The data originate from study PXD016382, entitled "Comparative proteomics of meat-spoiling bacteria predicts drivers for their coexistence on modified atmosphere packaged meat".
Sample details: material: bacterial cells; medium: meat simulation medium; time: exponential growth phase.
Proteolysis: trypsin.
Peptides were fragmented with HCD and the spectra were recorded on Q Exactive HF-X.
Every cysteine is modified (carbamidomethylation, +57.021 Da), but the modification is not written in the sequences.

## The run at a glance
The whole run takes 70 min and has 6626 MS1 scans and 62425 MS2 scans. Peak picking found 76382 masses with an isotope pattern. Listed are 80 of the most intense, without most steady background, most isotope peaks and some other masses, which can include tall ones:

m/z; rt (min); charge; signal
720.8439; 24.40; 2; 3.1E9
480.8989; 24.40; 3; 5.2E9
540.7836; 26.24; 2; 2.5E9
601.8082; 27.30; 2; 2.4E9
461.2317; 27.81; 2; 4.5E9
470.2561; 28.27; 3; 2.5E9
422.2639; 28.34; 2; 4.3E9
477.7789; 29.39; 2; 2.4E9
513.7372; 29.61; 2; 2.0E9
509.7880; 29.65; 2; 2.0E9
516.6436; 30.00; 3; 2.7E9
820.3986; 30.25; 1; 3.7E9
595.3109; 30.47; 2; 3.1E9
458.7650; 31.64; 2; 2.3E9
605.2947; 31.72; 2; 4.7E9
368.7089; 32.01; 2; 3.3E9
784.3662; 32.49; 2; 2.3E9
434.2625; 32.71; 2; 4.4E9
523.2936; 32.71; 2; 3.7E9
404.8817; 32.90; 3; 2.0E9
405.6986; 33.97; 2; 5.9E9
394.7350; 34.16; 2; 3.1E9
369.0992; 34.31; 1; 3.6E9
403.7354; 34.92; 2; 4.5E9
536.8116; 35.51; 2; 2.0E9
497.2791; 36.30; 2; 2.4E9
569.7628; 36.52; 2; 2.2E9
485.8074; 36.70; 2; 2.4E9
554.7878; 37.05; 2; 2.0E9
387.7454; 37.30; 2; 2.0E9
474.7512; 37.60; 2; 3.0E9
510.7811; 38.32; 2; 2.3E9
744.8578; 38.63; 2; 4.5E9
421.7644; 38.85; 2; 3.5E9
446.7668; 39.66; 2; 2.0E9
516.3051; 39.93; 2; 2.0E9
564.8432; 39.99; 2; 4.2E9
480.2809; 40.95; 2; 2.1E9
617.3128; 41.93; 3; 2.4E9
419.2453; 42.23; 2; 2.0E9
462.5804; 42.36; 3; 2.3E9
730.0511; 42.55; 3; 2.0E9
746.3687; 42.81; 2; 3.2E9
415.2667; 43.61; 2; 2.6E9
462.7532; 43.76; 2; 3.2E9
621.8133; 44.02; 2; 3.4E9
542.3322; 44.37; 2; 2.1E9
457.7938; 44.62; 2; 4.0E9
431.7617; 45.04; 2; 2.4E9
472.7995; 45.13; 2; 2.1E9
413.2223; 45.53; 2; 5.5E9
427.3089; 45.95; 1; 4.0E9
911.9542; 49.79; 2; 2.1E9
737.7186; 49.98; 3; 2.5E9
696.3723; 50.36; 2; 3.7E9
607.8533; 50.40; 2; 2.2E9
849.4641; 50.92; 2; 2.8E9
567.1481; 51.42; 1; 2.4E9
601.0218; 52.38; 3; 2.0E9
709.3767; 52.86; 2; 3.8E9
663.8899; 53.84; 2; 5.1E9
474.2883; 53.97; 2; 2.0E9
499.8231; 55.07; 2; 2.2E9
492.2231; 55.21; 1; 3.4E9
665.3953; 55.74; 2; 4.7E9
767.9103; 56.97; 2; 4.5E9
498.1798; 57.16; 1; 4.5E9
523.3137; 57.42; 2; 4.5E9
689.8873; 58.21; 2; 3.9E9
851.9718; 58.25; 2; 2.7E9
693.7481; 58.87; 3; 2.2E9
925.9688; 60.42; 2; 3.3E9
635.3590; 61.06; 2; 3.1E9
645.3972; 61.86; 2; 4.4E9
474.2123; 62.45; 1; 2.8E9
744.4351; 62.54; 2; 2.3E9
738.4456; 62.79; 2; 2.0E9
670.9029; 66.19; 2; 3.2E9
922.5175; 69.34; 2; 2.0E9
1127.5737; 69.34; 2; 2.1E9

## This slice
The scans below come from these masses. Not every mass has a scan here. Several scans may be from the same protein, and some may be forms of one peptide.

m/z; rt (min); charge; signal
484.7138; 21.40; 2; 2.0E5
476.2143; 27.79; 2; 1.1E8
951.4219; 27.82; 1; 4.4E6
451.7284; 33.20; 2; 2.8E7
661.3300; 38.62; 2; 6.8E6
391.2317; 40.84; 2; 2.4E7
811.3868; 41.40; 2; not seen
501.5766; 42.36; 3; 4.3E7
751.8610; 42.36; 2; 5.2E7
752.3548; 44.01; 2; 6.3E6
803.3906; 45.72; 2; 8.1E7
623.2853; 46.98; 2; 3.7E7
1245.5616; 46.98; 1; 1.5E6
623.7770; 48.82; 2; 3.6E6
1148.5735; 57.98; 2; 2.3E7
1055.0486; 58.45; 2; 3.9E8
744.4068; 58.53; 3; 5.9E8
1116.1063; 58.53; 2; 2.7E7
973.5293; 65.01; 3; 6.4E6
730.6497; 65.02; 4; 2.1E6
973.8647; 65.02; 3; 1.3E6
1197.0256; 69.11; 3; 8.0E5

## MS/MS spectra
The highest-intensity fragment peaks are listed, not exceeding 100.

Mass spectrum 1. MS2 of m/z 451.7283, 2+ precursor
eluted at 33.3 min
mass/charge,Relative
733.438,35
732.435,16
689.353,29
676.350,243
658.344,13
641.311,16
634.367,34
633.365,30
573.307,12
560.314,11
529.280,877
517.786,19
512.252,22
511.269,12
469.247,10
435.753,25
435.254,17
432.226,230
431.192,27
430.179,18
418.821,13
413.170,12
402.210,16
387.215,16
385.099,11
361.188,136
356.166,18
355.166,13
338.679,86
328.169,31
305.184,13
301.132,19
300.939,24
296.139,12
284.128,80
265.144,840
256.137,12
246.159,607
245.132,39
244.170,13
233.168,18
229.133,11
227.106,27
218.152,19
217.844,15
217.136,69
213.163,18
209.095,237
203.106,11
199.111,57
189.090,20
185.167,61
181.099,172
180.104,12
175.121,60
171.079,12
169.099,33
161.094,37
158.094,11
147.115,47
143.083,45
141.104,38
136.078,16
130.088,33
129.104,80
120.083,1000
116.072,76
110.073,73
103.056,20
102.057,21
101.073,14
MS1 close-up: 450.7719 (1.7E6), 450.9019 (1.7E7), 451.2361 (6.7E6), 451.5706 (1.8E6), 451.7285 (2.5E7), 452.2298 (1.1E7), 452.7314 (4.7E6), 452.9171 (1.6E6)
Matched peaks: y1 at 175.121, y2 at 246.159, y3 at 361.188, y4 at 432.226, y5 at 529.280, y5^2 at 265.144, y6 at 676.350, y6^2 at 338.679, b2 at 227.106, y1-NH3 at 158.094, y2-NH3 at 229.133, y5-H2O at 511.269, y5-NH3 at 512.252, y5-H2O^2 at 256.137, y6-H2O at 658.344, b2-H2O at 209.095, b3-H2O at 356.166, a1 at 102.057, a2 at 199.111, int. PA-CO at 141.104, int. PA at 169.099, int. PF-CO at 217.136, int. PF at 245.132, int. PAD at 284.128, int. PADA at 355.166, Imm-F at 120.083
Peptide call: EPFPADAR (near certain, 99%)

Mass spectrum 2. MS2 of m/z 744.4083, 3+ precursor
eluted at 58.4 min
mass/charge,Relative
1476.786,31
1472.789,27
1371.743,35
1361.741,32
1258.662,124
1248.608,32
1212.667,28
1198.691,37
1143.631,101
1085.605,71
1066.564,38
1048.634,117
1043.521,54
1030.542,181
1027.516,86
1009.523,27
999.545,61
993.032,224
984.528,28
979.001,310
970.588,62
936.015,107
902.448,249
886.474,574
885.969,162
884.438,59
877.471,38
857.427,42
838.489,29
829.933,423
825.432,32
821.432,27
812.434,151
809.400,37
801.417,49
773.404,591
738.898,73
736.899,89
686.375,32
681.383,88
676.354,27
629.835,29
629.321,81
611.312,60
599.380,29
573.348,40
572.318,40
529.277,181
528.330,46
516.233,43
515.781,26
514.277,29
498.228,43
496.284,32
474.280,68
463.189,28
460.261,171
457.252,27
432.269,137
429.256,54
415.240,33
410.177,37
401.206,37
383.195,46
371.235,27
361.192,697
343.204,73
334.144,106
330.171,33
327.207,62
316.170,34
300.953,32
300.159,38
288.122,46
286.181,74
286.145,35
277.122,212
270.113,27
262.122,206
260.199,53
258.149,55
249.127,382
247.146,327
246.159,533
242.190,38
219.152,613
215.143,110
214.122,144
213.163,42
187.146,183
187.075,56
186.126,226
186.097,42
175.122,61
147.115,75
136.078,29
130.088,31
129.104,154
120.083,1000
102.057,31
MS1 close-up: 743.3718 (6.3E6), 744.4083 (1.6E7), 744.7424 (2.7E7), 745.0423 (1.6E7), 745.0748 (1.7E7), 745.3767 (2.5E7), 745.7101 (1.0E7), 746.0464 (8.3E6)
Against scan 1, this peptide measures about 1328.76 Da heavier. Shared peaks include scan 1's y1, y2, y5 and y6.
Matched peaks: y1 at 175.122, y2 at 246.159, y5 at 529.277, y6 at 676.354, y7 at 773.404, y8 at 902.448, y9 at 1030.542, y9^2 at 515.781, y10 at 1143.631, y10^2 at 572.318, y11 at 1258.662, y11^2 at 629.835, y12 at 1371.743, y12^2 at 686.375, y13 at 1472.789, y13^2 at 736.899, y14^2 at 801.417, y15^2 at 829.933, y16^2 at 886.474, y18^2 at 993.032, y19^2 at 1066.564, b2 at 247.146, b3 at 361.192, b4 at 460.261, b5 at 573.348, b17^2 at 936.015, y8-H2O at 884.438, y16-H2O^2 at 877.471, b18-H2O^2 at 984.528, a2 at 219.152, a4 at 432.269, int. NV-CO at 186.126, int. GE at 187.075, int. TI-CO at 187.146, int. VL at 213.163, int. NV at 214.122, int. TI at 215.143, int. LK at 242.190, int. KE at 258.149, int. FN at 262.122, int. GET-H2O at 270.113, int. GET at 288.122, int. LGE at 300.159, int. FPA at 316.170, int. NVL at 327.207, int. TID at 330.171, int. LKE at 371.235, int. LGET at 401.206, int. FNVL at 474.280, Imm-E at 102.057, Imm-F at 120.083
Peptide call: VFNVLGETIDLKEPFPADAR (near certain, 99%)

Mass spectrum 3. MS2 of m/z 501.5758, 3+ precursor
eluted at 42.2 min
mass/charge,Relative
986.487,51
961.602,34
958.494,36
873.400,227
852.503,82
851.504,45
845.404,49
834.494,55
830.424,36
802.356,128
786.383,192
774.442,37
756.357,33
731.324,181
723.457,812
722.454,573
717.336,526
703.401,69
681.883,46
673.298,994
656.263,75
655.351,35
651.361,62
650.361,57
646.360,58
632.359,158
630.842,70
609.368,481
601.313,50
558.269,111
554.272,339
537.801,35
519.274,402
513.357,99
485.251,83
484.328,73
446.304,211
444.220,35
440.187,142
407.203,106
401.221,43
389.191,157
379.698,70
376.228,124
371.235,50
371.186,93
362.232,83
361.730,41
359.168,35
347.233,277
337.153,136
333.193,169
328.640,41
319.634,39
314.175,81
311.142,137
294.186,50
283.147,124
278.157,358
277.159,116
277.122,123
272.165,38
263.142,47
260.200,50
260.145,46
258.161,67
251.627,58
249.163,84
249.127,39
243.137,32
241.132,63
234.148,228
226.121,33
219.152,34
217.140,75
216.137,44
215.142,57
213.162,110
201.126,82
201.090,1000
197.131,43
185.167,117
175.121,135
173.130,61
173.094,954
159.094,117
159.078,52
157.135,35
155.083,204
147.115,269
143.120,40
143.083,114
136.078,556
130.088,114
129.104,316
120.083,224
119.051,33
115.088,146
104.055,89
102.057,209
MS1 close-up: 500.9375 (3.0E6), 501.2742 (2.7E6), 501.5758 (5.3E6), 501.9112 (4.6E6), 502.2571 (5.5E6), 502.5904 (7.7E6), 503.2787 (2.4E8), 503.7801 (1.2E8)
Matched peaks: y1 at 147.115, y2 at 278.157, y3 at 407.203, y4 at 554.272, y5 at 717.336, y5^2 at 359.168, y6 at 830.424, b2 at 258.161, b4 at 444.220, b5 at 558.269, b6 at 673.298, b6^2 at 337.153, b7 at 786.383, y1-H2O at 129.104, y1-NH3 at 130.088, y2-H2O at 260.145, y3-H2O at 389.191, b2-NH3 at 241.132, b6-NH3^2 at 328.640, int. YFE at 440.187, Imm-E at 102.057, Imm-M at 104.055, Imm-F at 120.083, Imm-Y at 136.078
Peptide call: TREGNDLYFEMK (near certain, 99%)
Likely interfering peptide: RAQEMDAAIWGTR, charge 3, m/z 502.26; its peaks: y1 at 175.121, y3 at 333.193, b4 at 485.251, y4 at 519.274, y5 at 632.359, y6 at 703.401, b6 at 731.324, b7 at 802.356, b8 at 873.400, b9 at 986.487

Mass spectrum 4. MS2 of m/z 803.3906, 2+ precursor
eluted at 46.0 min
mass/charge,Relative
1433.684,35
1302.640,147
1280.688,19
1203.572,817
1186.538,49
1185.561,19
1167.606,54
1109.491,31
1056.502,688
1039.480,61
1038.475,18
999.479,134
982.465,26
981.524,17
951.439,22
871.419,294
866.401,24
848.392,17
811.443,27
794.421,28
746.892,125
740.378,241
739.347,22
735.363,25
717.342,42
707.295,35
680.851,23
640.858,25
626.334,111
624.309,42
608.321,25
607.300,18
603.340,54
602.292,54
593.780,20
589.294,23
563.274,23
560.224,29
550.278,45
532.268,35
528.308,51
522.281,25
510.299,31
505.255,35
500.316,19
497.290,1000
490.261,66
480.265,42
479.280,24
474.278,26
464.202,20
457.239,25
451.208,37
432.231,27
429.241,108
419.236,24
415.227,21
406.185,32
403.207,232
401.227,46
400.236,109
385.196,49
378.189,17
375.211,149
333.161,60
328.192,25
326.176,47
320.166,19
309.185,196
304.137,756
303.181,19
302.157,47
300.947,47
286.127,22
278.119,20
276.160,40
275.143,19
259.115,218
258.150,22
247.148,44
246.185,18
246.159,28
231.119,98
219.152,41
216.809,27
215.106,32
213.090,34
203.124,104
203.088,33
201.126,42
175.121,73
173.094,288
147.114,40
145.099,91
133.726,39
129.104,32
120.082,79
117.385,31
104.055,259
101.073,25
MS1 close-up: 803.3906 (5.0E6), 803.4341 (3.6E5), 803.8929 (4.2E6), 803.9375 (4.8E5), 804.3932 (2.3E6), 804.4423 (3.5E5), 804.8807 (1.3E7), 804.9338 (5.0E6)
Matched peaks: y1 at 175.121, y2 at 246.159, y3 at 303.181, y4 at 400.236, y5 at 497.290, y6 at 626.334, y7 at 740.378, y8 at 871.419, y9 at 999.479, y10 at 1056.502, y11 at 1203.572, y11^2 at 602.292, y12 at 1302.640, y13 at 1433.684, y13^2 at 717.342, b2 at 173.094, b3 at 304.137, b4 at 403.207, b5 at 550.278, b6 at 607.300, b7 at 735.363, b8 at 866.401, b10 at 1109.491, y5-NH3 at 480.265, y6-H2O at 608.321, y10-NH3 at 1039.480, y11-H2O at 1185.561, y11-NH3 at 1186.538, y11-NH3^2 at 593.780, b3-H2O at 286.127, b4-H2O at 385.196, b5-H2O at 532.268, b6-H2O at 589.294, b8-H2O at 848.392, a2 at 145.099, a4 at 375.211, a5 at 522.281, int. AM at 203.088, int. MV-CO at 203.124, int. VF-CO at 219.152, int. MV at 231.119, int. VF at 247.148, int. AMV at 302.157, int. FGQ at 333.161, int. MVF at 378.189, int. VFGQ at 432.231, int. FGQM at 464.202, Imm-Q at 101.073, Imm-M at 104.055, Imm-F at 120.082
Peptide call: TAMVFGQMNEPPGAR (near certain, 99%)

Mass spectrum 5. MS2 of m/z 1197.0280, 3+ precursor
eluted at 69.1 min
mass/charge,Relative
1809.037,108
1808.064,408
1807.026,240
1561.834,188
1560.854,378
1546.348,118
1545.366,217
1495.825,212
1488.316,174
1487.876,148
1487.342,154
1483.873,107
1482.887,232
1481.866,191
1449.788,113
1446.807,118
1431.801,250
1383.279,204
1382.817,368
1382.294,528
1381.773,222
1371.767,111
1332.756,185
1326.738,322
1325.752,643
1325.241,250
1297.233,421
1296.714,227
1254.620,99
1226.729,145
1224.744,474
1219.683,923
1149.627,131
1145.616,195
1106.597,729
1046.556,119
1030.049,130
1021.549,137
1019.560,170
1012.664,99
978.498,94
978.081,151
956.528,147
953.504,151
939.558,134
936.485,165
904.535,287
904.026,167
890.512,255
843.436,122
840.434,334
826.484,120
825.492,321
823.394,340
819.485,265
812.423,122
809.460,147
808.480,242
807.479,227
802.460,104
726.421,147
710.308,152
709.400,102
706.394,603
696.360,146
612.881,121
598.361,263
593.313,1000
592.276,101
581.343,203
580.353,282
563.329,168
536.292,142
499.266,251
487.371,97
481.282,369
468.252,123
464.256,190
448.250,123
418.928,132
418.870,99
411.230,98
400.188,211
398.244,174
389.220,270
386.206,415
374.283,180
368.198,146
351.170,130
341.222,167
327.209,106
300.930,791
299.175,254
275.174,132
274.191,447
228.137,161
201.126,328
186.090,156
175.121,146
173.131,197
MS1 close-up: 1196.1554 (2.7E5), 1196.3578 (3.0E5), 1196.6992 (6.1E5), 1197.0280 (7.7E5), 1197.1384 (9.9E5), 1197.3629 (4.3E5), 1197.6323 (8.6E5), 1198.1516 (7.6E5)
Matched peaks: y3 at 374.283, y4 at 487.371, y9 at 1012.664, y11 at 1224.744, y11^2 at 612.881, y14 at 1481.866, y17 at 1807.026, y17^2 at 904.026, y24^2 at 1296.714, y25^2 at 1325.241, y26^2 at 1381.773, b2 at 201.126, b4 at 386.206, b6 at 598.361, b7 at 726.421, b8 at 825.492, b4-H2O at 368.198, b5-H2O at 481.282, b6-H2O at 580.353, b6-NH3 at 581.343, b7-NH3 at 709.400, b8-H2O at 807.479, b15-NH3 at 1487.876, a2 at 173.131, int. IGQ at 299.175, int. QIV at 341.222, int. GQIV at 398.244, int. PVVD at 411.230, b8-H2O 13C at 808.480, y17^2 13C at 904.535, y25^2 13C at 1325.752
Peptide call: SIGQIVQVIGPVVDVEFPLDGSLPDINNALIVKK via the M+2 peak (very likely, 90%)

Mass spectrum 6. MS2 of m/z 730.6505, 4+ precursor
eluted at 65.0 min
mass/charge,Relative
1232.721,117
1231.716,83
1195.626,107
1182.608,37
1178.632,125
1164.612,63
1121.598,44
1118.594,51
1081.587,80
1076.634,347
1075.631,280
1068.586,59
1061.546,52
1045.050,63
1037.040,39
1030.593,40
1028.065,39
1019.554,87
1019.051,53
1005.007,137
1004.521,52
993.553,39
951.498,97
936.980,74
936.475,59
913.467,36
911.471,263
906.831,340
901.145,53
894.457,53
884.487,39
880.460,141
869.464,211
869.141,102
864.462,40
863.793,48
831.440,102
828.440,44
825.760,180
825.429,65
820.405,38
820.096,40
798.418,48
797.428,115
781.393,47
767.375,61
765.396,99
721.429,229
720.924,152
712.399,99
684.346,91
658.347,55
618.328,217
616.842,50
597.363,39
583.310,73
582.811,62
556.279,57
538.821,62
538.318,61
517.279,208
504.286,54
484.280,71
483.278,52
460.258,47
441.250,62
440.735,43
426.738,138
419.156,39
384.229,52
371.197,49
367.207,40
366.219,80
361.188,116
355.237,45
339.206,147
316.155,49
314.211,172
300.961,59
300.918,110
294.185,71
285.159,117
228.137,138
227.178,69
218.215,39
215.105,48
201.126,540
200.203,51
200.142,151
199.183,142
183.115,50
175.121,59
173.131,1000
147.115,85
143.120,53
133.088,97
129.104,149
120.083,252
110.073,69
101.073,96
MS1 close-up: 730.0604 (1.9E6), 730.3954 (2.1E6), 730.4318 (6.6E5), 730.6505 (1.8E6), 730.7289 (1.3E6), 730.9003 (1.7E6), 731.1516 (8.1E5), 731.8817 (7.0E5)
Matched peaks: y1 at 175.121, y3 at 361.188, y4 at 460.258, y5 at 517.279, y6 at 618.328, y7 at 765.396, y8 at 864.462, y9 at 951.498, y11 at 1121.598, y12 at 1178.632, y13^2 at 658.347, y18^2 at 936.475, y19^2 at 1005.007, y20^2 at 1061.546, y22^2 at 1182.608, y23^3 at 831.440, y25^3 at 906.831, b2 at 201.126, b3 at 314.211, b19^2 at 1028.065, b2-H2O at 183.115, b9-NH3 at 1030.593, b19-H2O^2 at 1019.051, b19-NH3^2 at 1019.554, b20-H2O^2 at 1068.586, a2 at 173.131, int. GGI at 228.137, int. LIQ at 355.237, int. IQE at 371.197, int. LIQE at 484.280, Imm-Q at 101.073, Imm-H at 110.073, Imm-F at 120.083, y18^2 13C at 936.980
Peptide call: TVLIQELIHNIAEEHGGISVFTGVGER via the M+1 peak (near certain, 98%)

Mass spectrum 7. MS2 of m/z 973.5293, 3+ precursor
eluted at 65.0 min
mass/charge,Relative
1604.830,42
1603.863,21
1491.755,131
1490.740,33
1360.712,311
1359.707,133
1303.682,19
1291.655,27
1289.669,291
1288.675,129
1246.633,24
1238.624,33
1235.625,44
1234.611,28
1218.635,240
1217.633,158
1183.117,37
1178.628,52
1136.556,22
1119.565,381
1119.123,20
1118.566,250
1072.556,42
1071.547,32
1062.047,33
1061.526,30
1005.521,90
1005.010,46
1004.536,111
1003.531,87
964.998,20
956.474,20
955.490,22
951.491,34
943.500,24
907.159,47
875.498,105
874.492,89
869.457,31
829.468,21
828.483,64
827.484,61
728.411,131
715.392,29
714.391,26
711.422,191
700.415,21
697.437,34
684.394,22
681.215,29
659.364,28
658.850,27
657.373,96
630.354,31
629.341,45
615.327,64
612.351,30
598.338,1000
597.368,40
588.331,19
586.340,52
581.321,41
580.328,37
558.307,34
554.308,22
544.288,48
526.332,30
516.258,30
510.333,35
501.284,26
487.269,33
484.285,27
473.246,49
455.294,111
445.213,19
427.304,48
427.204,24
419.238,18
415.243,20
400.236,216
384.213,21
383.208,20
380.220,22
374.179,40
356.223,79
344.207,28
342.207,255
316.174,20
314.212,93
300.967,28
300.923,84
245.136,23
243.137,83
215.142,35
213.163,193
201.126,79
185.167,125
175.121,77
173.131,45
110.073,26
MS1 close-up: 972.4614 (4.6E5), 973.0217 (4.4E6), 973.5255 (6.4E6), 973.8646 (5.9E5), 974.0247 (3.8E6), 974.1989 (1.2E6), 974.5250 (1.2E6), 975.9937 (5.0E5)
Matched peaks: y1 at 175.121, y9 at 951.491, y12 at 1178.628, y19^2 at 1005.010, y20^2 at 1061.526, y23^2 at 1246.633, y25^2 at 1359.707, b2 at 201.126, b3 at 314.212, b6 at 684.394, b14 at 1603.863, a2 at 173.131, Imm-H at 110.073
Peptide call: TVLIQELIHNIAEEHGGISVFTGVGER (very likely, 90%)

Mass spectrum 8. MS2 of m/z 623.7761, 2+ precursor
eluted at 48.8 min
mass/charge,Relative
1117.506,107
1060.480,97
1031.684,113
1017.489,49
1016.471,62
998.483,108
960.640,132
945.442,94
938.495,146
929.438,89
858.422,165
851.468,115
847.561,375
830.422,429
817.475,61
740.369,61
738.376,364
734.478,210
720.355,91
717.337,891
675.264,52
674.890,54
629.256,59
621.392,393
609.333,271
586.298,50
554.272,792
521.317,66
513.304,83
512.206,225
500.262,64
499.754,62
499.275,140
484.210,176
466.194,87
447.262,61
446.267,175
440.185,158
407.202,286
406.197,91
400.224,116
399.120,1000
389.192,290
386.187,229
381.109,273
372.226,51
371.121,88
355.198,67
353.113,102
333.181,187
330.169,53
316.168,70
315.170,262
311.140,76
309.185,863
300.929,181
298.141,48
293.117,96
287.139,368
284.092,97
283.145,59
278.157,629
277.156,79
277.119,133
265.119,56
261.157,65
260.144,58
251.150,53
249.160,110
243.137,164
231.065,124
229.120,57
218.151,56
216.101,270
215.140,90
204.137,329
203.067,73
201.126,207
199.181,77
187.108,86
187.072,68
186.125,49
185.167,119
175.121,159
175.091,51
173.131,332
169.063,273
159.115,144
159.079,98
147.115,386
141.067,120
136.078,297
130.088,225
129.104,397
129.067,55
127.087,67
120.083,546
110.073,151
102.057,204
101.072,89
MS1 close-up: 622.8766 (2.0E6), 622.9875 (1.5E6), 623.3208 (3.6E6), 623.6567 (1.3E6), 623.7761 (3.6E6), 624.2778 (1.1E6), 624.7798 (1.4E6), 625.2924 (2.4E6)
Against scan 3, this peptide measures about 256.17 Da lighter. Shared peaks include that scan's y1, y2, y3, y4, y5 and y6.
Matched peaks: y1 at 147.115, y2 at 278.157, y3 at 407.202, y4 at 554.272, y5 at 717.337, y6 at 830.422, y8 at 1060.480, y9 at 1117.506, b2 at 187.072, y1-H2O at 129.104, y1-NH3 at 130.088, y2-H2O at 260.144, y3-H2O at 389.192, b2-H2O at 169.063, b3-H2O at 284.092, b4-H2O at 399.120, b5-H2O at 512.206, b6-H2O at 675.264, a1 at 102.057, a2 at 159.079, int. YFE at 440.185, Imm-F at 120.083, Imm-Y at 136.078
Peptide call: EGN[+0.9840]DLYFEMK (near certain, 99%)

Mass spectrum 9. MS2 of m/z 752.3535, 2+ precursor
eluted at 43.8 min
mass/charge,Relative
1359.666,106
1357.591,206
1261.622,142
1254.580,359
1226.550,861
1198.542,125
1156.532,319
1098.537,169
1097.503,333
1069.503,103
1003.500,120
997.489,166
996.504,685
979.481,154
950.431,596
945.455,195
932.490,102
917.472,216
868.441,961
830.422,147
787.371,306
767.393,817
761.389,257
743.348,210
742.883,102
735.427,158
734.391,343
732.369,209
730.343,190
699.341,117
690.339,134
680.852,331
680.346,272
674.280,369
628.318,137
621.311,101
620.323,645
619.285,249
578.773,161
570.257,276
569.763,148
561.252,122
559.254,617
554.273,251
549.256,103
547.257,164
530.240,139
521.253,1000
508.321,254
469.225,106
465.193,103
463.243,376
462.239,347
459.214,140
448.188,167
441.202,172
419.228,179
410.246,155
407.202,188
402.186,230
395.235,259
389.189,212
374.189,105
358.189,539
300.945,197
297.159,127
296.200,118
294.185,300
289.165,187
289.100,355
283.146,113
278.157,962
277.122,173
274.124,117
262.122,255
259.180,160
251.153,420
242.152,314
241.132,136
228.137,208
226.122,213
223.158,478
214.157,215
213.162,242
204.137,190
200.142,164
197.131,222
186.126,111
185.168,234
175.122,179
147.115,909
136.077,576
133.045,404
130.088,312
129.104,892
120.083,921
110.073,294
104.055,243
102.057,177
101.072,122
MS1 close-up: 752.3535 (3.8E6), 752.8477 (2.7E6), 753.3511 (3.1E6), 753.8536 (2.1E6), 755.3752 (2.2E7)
Against scan 3, this peptide measures about 0.99 Da heavier. Recurring here: scan 3's y1, y2, y3, y4 and y6. Moved by the same mass: that scan's b5 to 559.254, b6 to 674.280, b7 to 787.371.
Matched peaks: y1 at 147.115, y2 at 278.157, y3 at 407.202, y4 at 554.273, y6 at 830.422, y7 at 945.455, b5 at 559.254, b6 at 674.280, b7 at 787.371, b8 at 950.431, b9 at 1097.503, b9^2 at 549.256, b10 at 1226.550, b11 at 1357.591, y1-H2O at 129.104, y1-NH3 at 130.088, y3-H2O at 389.189, b2-NH3 at 241.132, a9 at 1069.503, p-H2O^2 at 743.348, Imm-E at 102.057, Imm-M at 104.055, Imm-F at 120.083, Imm-Y at 136.077
Peptide call: TREGN[+0.9840]DLYFEMK (near certain, 98%)

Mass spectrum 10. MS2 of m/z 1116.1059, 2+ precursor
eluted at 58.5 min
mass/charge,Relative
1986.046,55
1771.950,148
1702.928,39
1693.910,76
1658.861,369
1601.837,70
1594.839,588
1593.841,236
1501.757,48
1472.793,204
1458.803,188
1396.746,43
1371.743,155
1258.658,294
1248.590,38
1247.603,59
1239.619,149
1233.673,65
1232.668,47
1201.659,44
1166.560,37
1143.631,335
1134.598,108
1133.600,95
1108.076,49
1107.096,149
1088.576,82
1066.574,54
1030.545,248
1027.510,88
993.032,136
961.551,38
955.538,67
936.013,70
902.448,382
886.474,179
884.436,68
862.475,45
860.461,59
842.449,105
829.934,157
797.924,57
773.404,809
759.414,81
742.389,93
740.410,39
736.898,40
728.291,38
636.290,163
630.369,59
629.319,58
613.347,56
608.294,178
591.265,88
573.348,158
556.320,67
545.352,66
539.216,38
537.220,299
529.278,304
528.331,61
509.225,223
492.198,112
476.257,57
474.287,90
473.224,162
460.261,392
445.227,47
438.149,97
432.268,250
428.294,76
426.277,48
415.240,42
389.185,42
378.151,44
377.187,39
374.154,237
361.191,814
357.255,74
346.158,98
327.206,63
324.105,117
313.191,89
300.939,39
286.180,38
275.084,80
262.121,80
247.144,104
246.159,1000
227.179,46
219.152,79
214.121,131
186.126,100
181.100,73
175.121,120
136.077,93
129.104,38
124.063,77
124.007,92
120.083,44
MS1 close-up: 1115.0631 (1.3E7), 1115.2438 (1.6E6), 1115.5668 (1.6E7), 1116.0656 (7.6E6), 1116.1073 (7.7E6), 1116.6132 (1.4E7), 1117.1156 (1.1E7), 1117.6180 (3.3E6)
Same neutral mass as scan 2, at another charge and at about the same time. The peaks in common include that scan's y11, y12, y13, y13^2, y15^2, y16^2, y18^2 and y19^2.
Matched peaks: y1 at 175.121, y2 at 246.159, y5 at 529.278, y7 at 773.404, y8 at 902.448, y9 at 1030.545, y10 at 1143.631, y11 at 1258.658, y12 at 1371.743, y13 at 1472.793, y13^2 at 736.898, y14 at 1601.837, y15 at 1658.861, y15^2 at 829.934, y16 at 1771.950, y16^2 at 886.474, y18^2 at 993.032, y19^2 at 1066.574, b3 at 361.191, b4 at 460.261, b5 at 573.348, b6 at 630.369, b7 at 759.414, b8 at 860.461, b10 at 1088.576, b11 at 1201.659, b13 at 1458.803, b15 at 1702.928, b17^2 at 936.013, b18 at 1986.046, y8-H2O at 884.436, b5-NH3 at 556.320, b6-NH3 at 613.347, b7-NH3 at 742.389, b8-H2O at 842.449, b9-H2O at 955.538, a2 at 219.152, a4 at 432.268, a5 at 545.352, p-H2O^2 at 1107.096, int. NV-CO at 186.126, int. NV at 214.121, int. FN at 262.121, int. NVL at 327.206, Imm-F at 120.083
Peptide call: VFNVLGETIDLKEPFPADAR (near certain, 99%)

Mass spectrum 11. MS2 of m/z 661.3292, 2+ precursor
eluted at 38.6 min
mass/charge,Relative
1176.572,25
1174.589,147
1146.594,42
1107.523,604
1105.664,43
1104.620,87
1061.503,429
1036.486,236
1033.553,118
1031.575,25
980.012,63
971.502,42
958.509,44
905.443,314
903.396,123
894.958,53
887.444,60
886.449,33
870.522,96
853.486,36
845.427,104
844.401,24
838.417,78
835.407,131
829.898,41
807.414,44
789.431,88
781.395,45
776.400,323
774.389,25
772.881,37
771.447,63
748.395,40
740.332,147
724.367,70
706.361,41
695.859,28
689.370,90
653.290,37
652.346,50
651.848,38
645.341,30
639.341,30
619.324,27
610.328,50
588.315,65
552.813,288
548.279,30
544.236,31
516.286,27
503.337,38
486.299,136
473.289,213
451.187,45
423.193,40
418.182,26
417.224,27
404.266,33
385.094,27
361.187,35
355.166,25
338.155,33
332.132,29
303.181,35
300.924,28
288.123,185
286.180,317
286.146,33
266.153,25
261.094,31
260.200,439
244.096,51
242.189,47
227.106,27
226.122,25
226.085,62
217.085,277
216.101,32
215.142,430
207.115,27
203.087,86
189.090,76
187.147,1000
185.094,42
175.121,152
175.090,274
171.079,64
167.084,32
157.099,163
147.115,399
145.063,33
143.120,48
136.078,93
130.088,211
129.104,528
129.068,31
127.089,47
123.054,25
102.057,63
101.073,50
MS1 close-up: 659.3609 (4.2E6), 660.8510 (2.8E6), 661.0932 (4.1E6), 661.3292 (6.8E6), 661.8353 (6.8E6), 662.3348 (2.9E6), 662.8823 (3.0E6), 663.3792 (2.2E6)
Matched peaks: y1 at 175.121, y2 at 303.181, y4 at 473.289, y5 at 588.315, y6 at 689.370, y7 at 776.400, y8 at 905.443, y9 at 1036.486, y10 at 1107.523, b2 at 215.142, b3 at 286.180, b4 at 417.224, a2 at 187.147, int. AME at 332.132, Imm-Q at 101.073, Imm-E at 102.057
Peptide call: TIAMESTDGLQR (very likely, 90%)
Likely interfering peptide: GVENPSVGLLNNGTEENKGNDVTKR, charge 4, m/z 661.09; its peaks: b2 at 157.099, b3 at 286.146, y3 at 404.266, y4 at 503.337, y7 at 789.431, y9 at 1031.575

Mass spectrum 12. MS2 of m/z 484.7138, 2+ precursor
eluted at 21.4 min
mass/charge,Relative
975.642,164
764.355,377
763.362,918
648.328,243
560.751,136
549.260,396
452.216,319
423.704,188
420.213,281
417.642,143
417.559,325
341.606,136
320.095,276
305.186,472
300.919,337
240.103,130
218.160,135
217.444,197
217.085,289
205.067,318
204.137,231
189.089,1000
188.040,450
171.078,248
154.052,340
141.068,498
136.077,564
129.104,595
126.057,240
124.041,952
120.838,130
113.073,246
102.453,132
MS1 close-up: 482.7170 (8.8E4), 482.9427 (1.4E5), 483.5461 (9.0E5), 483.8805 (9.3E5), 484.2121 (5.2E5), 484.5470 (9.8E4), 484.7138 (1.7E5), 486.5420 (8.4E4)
Matched peaks: y2 at 204.137, y3 at 305.186, y4 at 420.213, y5 at 549.260, y6 at 648.328, y7 at 763.362, b2 at 205.067, b3 at 320.095, y1-H2O at 129.104, b2-CH4SO at 141.068, p-CH4SO^2 at 452.216
Peptide call: GM[+15.9949]DVEDTGK via the M+1 peak (near certain, 99%)

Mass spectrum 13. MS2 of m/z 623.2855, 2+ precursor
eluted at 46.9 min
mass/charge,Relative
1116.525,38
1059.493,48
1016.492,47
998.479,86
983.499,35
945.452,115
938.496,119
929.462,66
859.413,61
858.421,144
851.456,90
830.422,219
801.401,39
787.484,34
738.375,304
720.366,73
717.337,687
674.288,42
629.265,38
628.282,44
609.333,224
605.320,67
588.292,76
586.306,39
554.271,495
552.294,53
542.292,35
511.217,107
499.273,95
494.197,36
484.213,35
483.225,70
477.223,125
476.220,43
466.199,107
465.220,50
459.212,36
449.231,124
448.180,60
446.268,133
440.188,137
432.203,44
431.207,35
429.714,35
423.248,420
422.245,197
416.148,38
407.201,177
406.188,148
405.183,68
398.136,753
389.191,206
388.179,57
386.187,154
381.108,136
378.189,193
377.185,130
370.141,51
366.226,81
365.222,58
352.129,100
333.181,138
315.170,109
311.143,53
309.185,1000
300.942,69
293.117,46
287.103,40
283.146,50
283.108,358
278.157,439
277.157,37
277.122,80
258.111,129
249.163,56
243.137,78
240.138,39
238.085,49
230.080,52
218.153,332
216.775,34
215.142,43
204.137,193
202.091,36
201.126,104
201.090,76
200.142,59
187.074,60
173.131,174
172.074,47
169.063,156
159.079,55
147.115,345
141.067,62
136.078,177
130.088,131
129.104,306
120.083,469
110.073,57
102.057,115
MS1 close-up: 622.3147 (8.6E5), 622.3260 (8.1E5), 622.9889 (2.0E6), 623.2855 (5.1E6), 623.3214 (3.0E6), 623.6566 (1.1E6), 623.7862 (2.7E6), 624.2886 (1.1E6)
Against scan 8, this peptide measures about 0.98 Da lighter. The peaks in common include scan 8's b2, y1, y2, y3, y4, y5 and y6. Moved by the same mass: scan 8's y8 to 1059.493, y9 to 1116.525.
Matched peaks: y1 at 147.115, y2 at 278.157, y3 at 407.201, y4 at 554.271, y5 at 717.337, y6 at 830.422, y7 at 945.452, y8 at 1059.493, y9 at 1116.525, b2 at 187.074, b4 at 416.148, y1-H2O at 129.104, y1-NH3 at 130.088, y3-H2O at 389.191, b2-H2O at 169.063, b3-H2O at 283.108, b4-H2O at 398.136, b5-H2O at 511.217, b6-H2O at 674.288, a1 at 102.057, a2 at 159.079, int. GND at 287.103, int. YFE at 440.188, Imm-F at 120.083, Imm-Y at 136.078
Peptide call: EGNDLYFEMK (near certain, 99%)
Likely interfering peptide: FTHISTGGGASLEYLEGK, charge 3, m/z 622.99; its peaks: y2 at 204.137, y3 at 333.181, b3 at 386.187, y4 at 446.268, b4 at 499.273, b5 at 586.306, y5 at 609.333, y6 at 738.375, b8 at 801.401, y7 at 851.456, b9 at 858.421, b10 at 929.462, y8 at 938.496, b11 at 1016.492

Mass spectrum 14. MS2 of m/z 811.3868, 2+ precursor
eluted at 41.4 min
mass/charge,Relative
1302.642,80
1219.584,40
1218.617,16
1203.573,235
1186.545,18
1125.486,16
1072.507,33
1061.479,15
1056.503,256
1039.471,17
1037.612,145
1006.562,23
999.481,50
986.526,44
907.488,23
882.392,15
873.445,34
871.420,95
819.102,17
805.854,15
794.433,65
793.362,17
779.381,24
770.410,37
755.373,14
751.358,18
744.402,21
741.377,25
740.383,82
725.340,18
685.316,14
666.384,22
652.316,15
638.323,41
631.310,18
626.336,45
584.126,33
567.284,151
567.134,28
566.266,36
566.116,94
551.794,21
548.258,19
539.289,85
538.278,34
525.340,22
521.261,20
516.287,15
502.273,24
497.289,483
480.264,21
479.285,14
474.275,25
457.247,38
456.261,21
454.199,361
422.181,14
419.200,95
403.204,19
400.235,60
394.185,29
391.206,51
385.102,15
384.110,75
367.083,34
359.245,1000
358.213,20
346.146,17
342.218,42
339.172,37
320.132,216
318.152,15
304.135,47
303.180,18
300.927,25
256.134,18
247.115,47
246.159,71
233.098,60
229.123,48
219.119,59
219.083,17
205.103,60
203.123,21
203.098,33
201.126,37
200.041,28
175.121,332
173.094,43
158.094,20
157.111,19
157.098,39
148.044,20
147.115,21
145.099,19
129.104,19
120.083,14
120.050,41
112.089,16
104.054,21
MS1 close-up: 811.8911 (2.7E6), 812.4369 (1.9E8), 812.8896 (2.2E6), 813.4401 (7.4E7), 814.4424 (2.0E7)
Relative to scan 4, this peptide measures about 15.99 Da heavier. Recurring here: that scan's y5, y6, y7, y8, y9, y10, y11 and y12. Shifted by that mass: that scan's b3 to 320.132, b4 to 419.200, b5 to 566.266, b7 to 751.358, b8 to 882.392.
Matched peaks: y1 at 175.121, y2 at 246.159, y3 at 303.180, y4 at 400.235, y5 at 497.289, y6 at 626.336, y7 at 740.383, y8 at 871.420, y9 at 999.481, y10 at 1056.503, y11 at 1203.573, y12 at 1302.642, y13^2 at 725.340, b2 at 173.094, b3 at 320.132, b4 at 419.200, b5 at 566.266, b7 at 751.358, b8 at 882.392, b10 at 1125.486, y1-H2O at 157.111, y1-NH3 at 158.094, y5-NH3 at 480.264, y10-NH3 at 1039.471, y11-NH3 at 1186.545, b3-CH4SO at 256.134, b5-CH4SO at 502.273, b5-H2O at 548.258, b10-CH4SO at 1061.479, a2 at 145.099, a4 at 391.206, a5 at 538.278, int. AM[+15.9949]V at 318.152, int. M[+15.9949]VF at 394.185, Imm-M at 104.054, Imm-R-NH3 at 112.089, Imm-F at 120.083
Peptide call: TAM[+15.9949]VFGQMNEPPGAR (near certain, 99%)

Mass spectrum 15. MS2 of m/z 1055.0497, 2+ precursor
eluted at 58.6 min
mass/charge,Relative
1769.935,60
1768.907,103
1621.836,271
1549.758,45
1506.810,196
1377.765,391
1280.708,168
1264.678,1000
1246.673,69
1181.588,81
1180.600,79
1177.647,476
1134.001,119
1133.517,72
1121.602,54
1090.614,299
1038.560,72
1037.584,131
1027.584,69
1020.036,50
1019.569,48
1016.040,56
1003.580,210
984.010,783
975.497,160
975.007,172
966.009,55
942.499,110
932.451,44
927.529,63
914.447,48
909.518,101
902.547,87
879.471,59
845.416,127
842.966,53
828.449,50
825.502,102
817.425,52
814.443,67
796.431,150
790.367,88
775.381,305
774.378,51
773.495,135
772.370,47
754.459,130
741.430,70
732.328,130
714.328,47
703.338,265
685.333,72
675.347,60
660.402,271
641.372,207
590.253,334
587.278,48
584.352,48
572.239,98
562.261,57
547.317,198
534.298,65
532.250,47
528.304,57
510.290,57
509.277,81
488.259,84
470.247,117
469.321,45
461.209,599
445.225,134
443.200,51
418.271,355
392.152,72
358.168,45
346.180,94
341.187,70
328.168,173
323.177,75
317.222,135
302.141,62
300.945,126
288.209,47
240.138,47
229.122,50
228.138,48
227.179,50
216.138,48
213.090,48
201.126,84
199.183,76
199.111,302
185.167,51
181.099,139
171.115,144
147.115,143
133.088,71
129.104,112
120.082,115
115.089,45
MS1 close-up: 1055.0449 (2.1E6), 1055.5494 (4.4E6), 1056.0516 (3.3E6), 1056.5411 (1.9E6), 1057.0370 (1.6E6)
Matched peaks: y1 at 147.115, y3 at 317.222, y4 at 418.271, y5 at 547.317, y6 at 660.402, y7 at 773.495, y9 at 1003.580, y10 at 1090.614, y11 at 1177.647, y12 at 1264.678, y13 at 1377.765, y14 at 1506.810, y15 at 1621.836, y16 at 1768.907, y18^2 at 984.010, b3 at 240.138, b4 at 341.187, b5 at 488.259, b7 at 732.328, b8 at 845.416, b9 at 932.451, y1-H2O at 129.104, y12-H2O at 1246.673, y18-H2O^2 at 975.007, y18-NH3^2 at 975.497, b4-H2O at 323.177, b5-H2O at 470.247, a2 at 115.089, a8 at 817.425, int. GI at 171.115, int. PT-H2O at 181.099, int. PT at 199.111, int. IL-CO at 199.183, int. LS at 201.126, int. IL at 227.179, int. PTF-H2O at 328.168, int. PTF at 346.180, int. DEL at 358.168, int. FDE at 392.152, int. PTFD at 461.209, int. PTFDE at 590.253, int. PTFDEL at 703.338, Imm-F at 120.082
Peptide call: AAPTFDELSSSTEILETGIK (near certain, 99%)

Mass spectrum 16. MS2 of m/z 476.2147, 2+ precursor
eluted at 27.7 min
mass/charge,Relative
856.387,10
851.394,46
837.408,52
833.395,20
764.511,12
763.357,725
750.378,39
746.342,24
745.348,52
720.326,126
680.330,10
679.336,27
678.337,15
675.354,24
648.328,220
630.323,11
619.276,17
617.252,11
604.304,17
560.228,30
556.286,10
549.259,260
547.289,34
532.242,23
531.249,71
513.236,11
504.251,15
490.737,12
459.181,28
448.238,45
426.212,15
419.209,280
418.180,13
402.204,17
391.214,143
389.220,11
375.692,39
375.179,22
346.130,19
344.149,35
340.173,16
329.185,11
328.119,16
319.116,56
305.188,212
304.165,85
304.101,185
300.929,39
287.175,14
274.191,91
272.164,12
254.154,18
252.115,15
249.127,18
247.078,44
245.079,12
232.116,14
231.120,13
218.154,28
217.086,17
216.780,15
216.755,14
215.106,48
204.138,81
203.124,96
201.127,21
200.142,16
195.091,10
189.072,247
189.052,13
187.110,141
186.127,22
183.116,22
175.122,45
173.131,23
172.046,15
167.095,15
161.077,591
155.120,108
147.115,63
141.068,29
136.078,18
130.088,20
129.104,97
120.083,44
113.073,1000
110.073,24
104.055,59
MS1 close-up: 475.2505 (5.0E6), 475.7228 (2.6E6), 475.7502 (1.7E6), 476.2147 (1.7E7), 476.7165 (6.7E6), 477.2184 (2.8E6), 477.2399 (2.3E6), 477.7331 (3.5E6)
Matched peaks: y1 at 147.115, y2 at 204.138, y3 at 305.188, y5 at 549.259, y6 at 648.328, y7 at 763.357, b2 at 189.072, b3 at 304.101, y1-H2O at 129.104, y1-NH3 at 130.088, y2-H2O at 186.127, y2-NH3 at 187.110, y3-H2O at 287.175, y4-H2O at 402.204, y5-H2O at 531.249, y6-H2O at 630.323, y7-H2O at 745.348, a2 at 161.077, int. DV at 215.106, int. DT at 217.086, int. ED at 245.079, int. MD at 247.078, int. EDT-H2O at 328.119, int. DVE at 344.149, int. EDT at 346.130, int. DVED at 459.181, Imm-M at 104.055
Peptide call: GMDVEDTGK (near certain, 99%)
Likely interfering peptide: VMTDDDVR, charge 2, m/z 475.72; its peaks: y1 at 175.122, b2 at 231.120, y2 at 274.191, y3 at 389.220, y4 at 504.251, y5 at 619.276, y6 at 720.326

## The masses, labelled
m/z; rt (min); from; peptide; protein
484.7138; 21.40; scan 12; GM[+15.9949]DVEDTGK via the M+1 peak; atpD
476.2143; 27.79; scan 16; GMDVEDTGK; atpD
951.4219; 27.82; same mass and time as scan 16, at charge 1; GMDVEDTGK; atpD
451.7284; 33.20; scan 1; EPFPADAR; atpD
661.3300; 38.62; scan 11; TIAMESTDGLQR; atpD
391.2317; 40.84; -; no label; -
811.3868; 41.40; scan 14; TAM[+15.9949]VFGQMNEPPGAR; atpD
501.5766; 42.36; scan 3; TREGNDLYFEMK; atpD
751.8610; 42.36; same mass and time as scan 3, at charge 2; TREGNDLYFEMK; atpD
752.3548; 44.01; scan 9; TREGN[+0.9840]DLYFEMK; atpD
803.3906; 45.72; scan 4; TAMVFGQMNEPPGAR; atpD
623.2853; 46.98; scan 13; EGNDLYFEMK; atpD
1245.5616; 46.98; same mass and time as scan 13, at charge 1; EGNDLYFEMK; atpD
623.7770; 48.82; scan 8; EGN[+0.9840]DLYFEMK; atpD
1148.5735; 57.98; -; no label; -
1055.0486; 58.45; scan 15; AAPTFDELSSSTEILETGIK; atpD
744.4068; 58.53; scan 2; VFNVLGETIDLKEPFPADAR; atpD
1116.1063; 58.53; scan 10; VFNVLGETIDLKEPFPADAR; atpD
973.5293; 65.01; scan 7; TVLIQELIHNIAEEHGGISVFTGVGER; atpD
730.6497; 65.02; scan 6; TVLIQELIHNIAEEHGGISVFTGVGER via the M+1 peak; atpD
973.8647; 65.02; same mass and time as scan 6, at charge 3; TVLIQELIHNIAEEHGGISVFTGVGER via the M+1 peak; atpD
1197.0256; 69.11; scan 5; SIGQIVQVIGPVVDVEFPLDGSLPDINNALIVKK via the M+2 peak; atpD

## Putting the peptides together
- Scans 1, 2, 3, 4, 5, 6, 7, 8, 9, 10, 11, 12, 13, 14, 15 and 16: 10 peptides of ATP synthase subunit beta (atpD, A0AAW9JY46). These scans cover residues 2-35, 65-85, 99-118, 125-144, 169-207 and 215-229 of its 475 residues.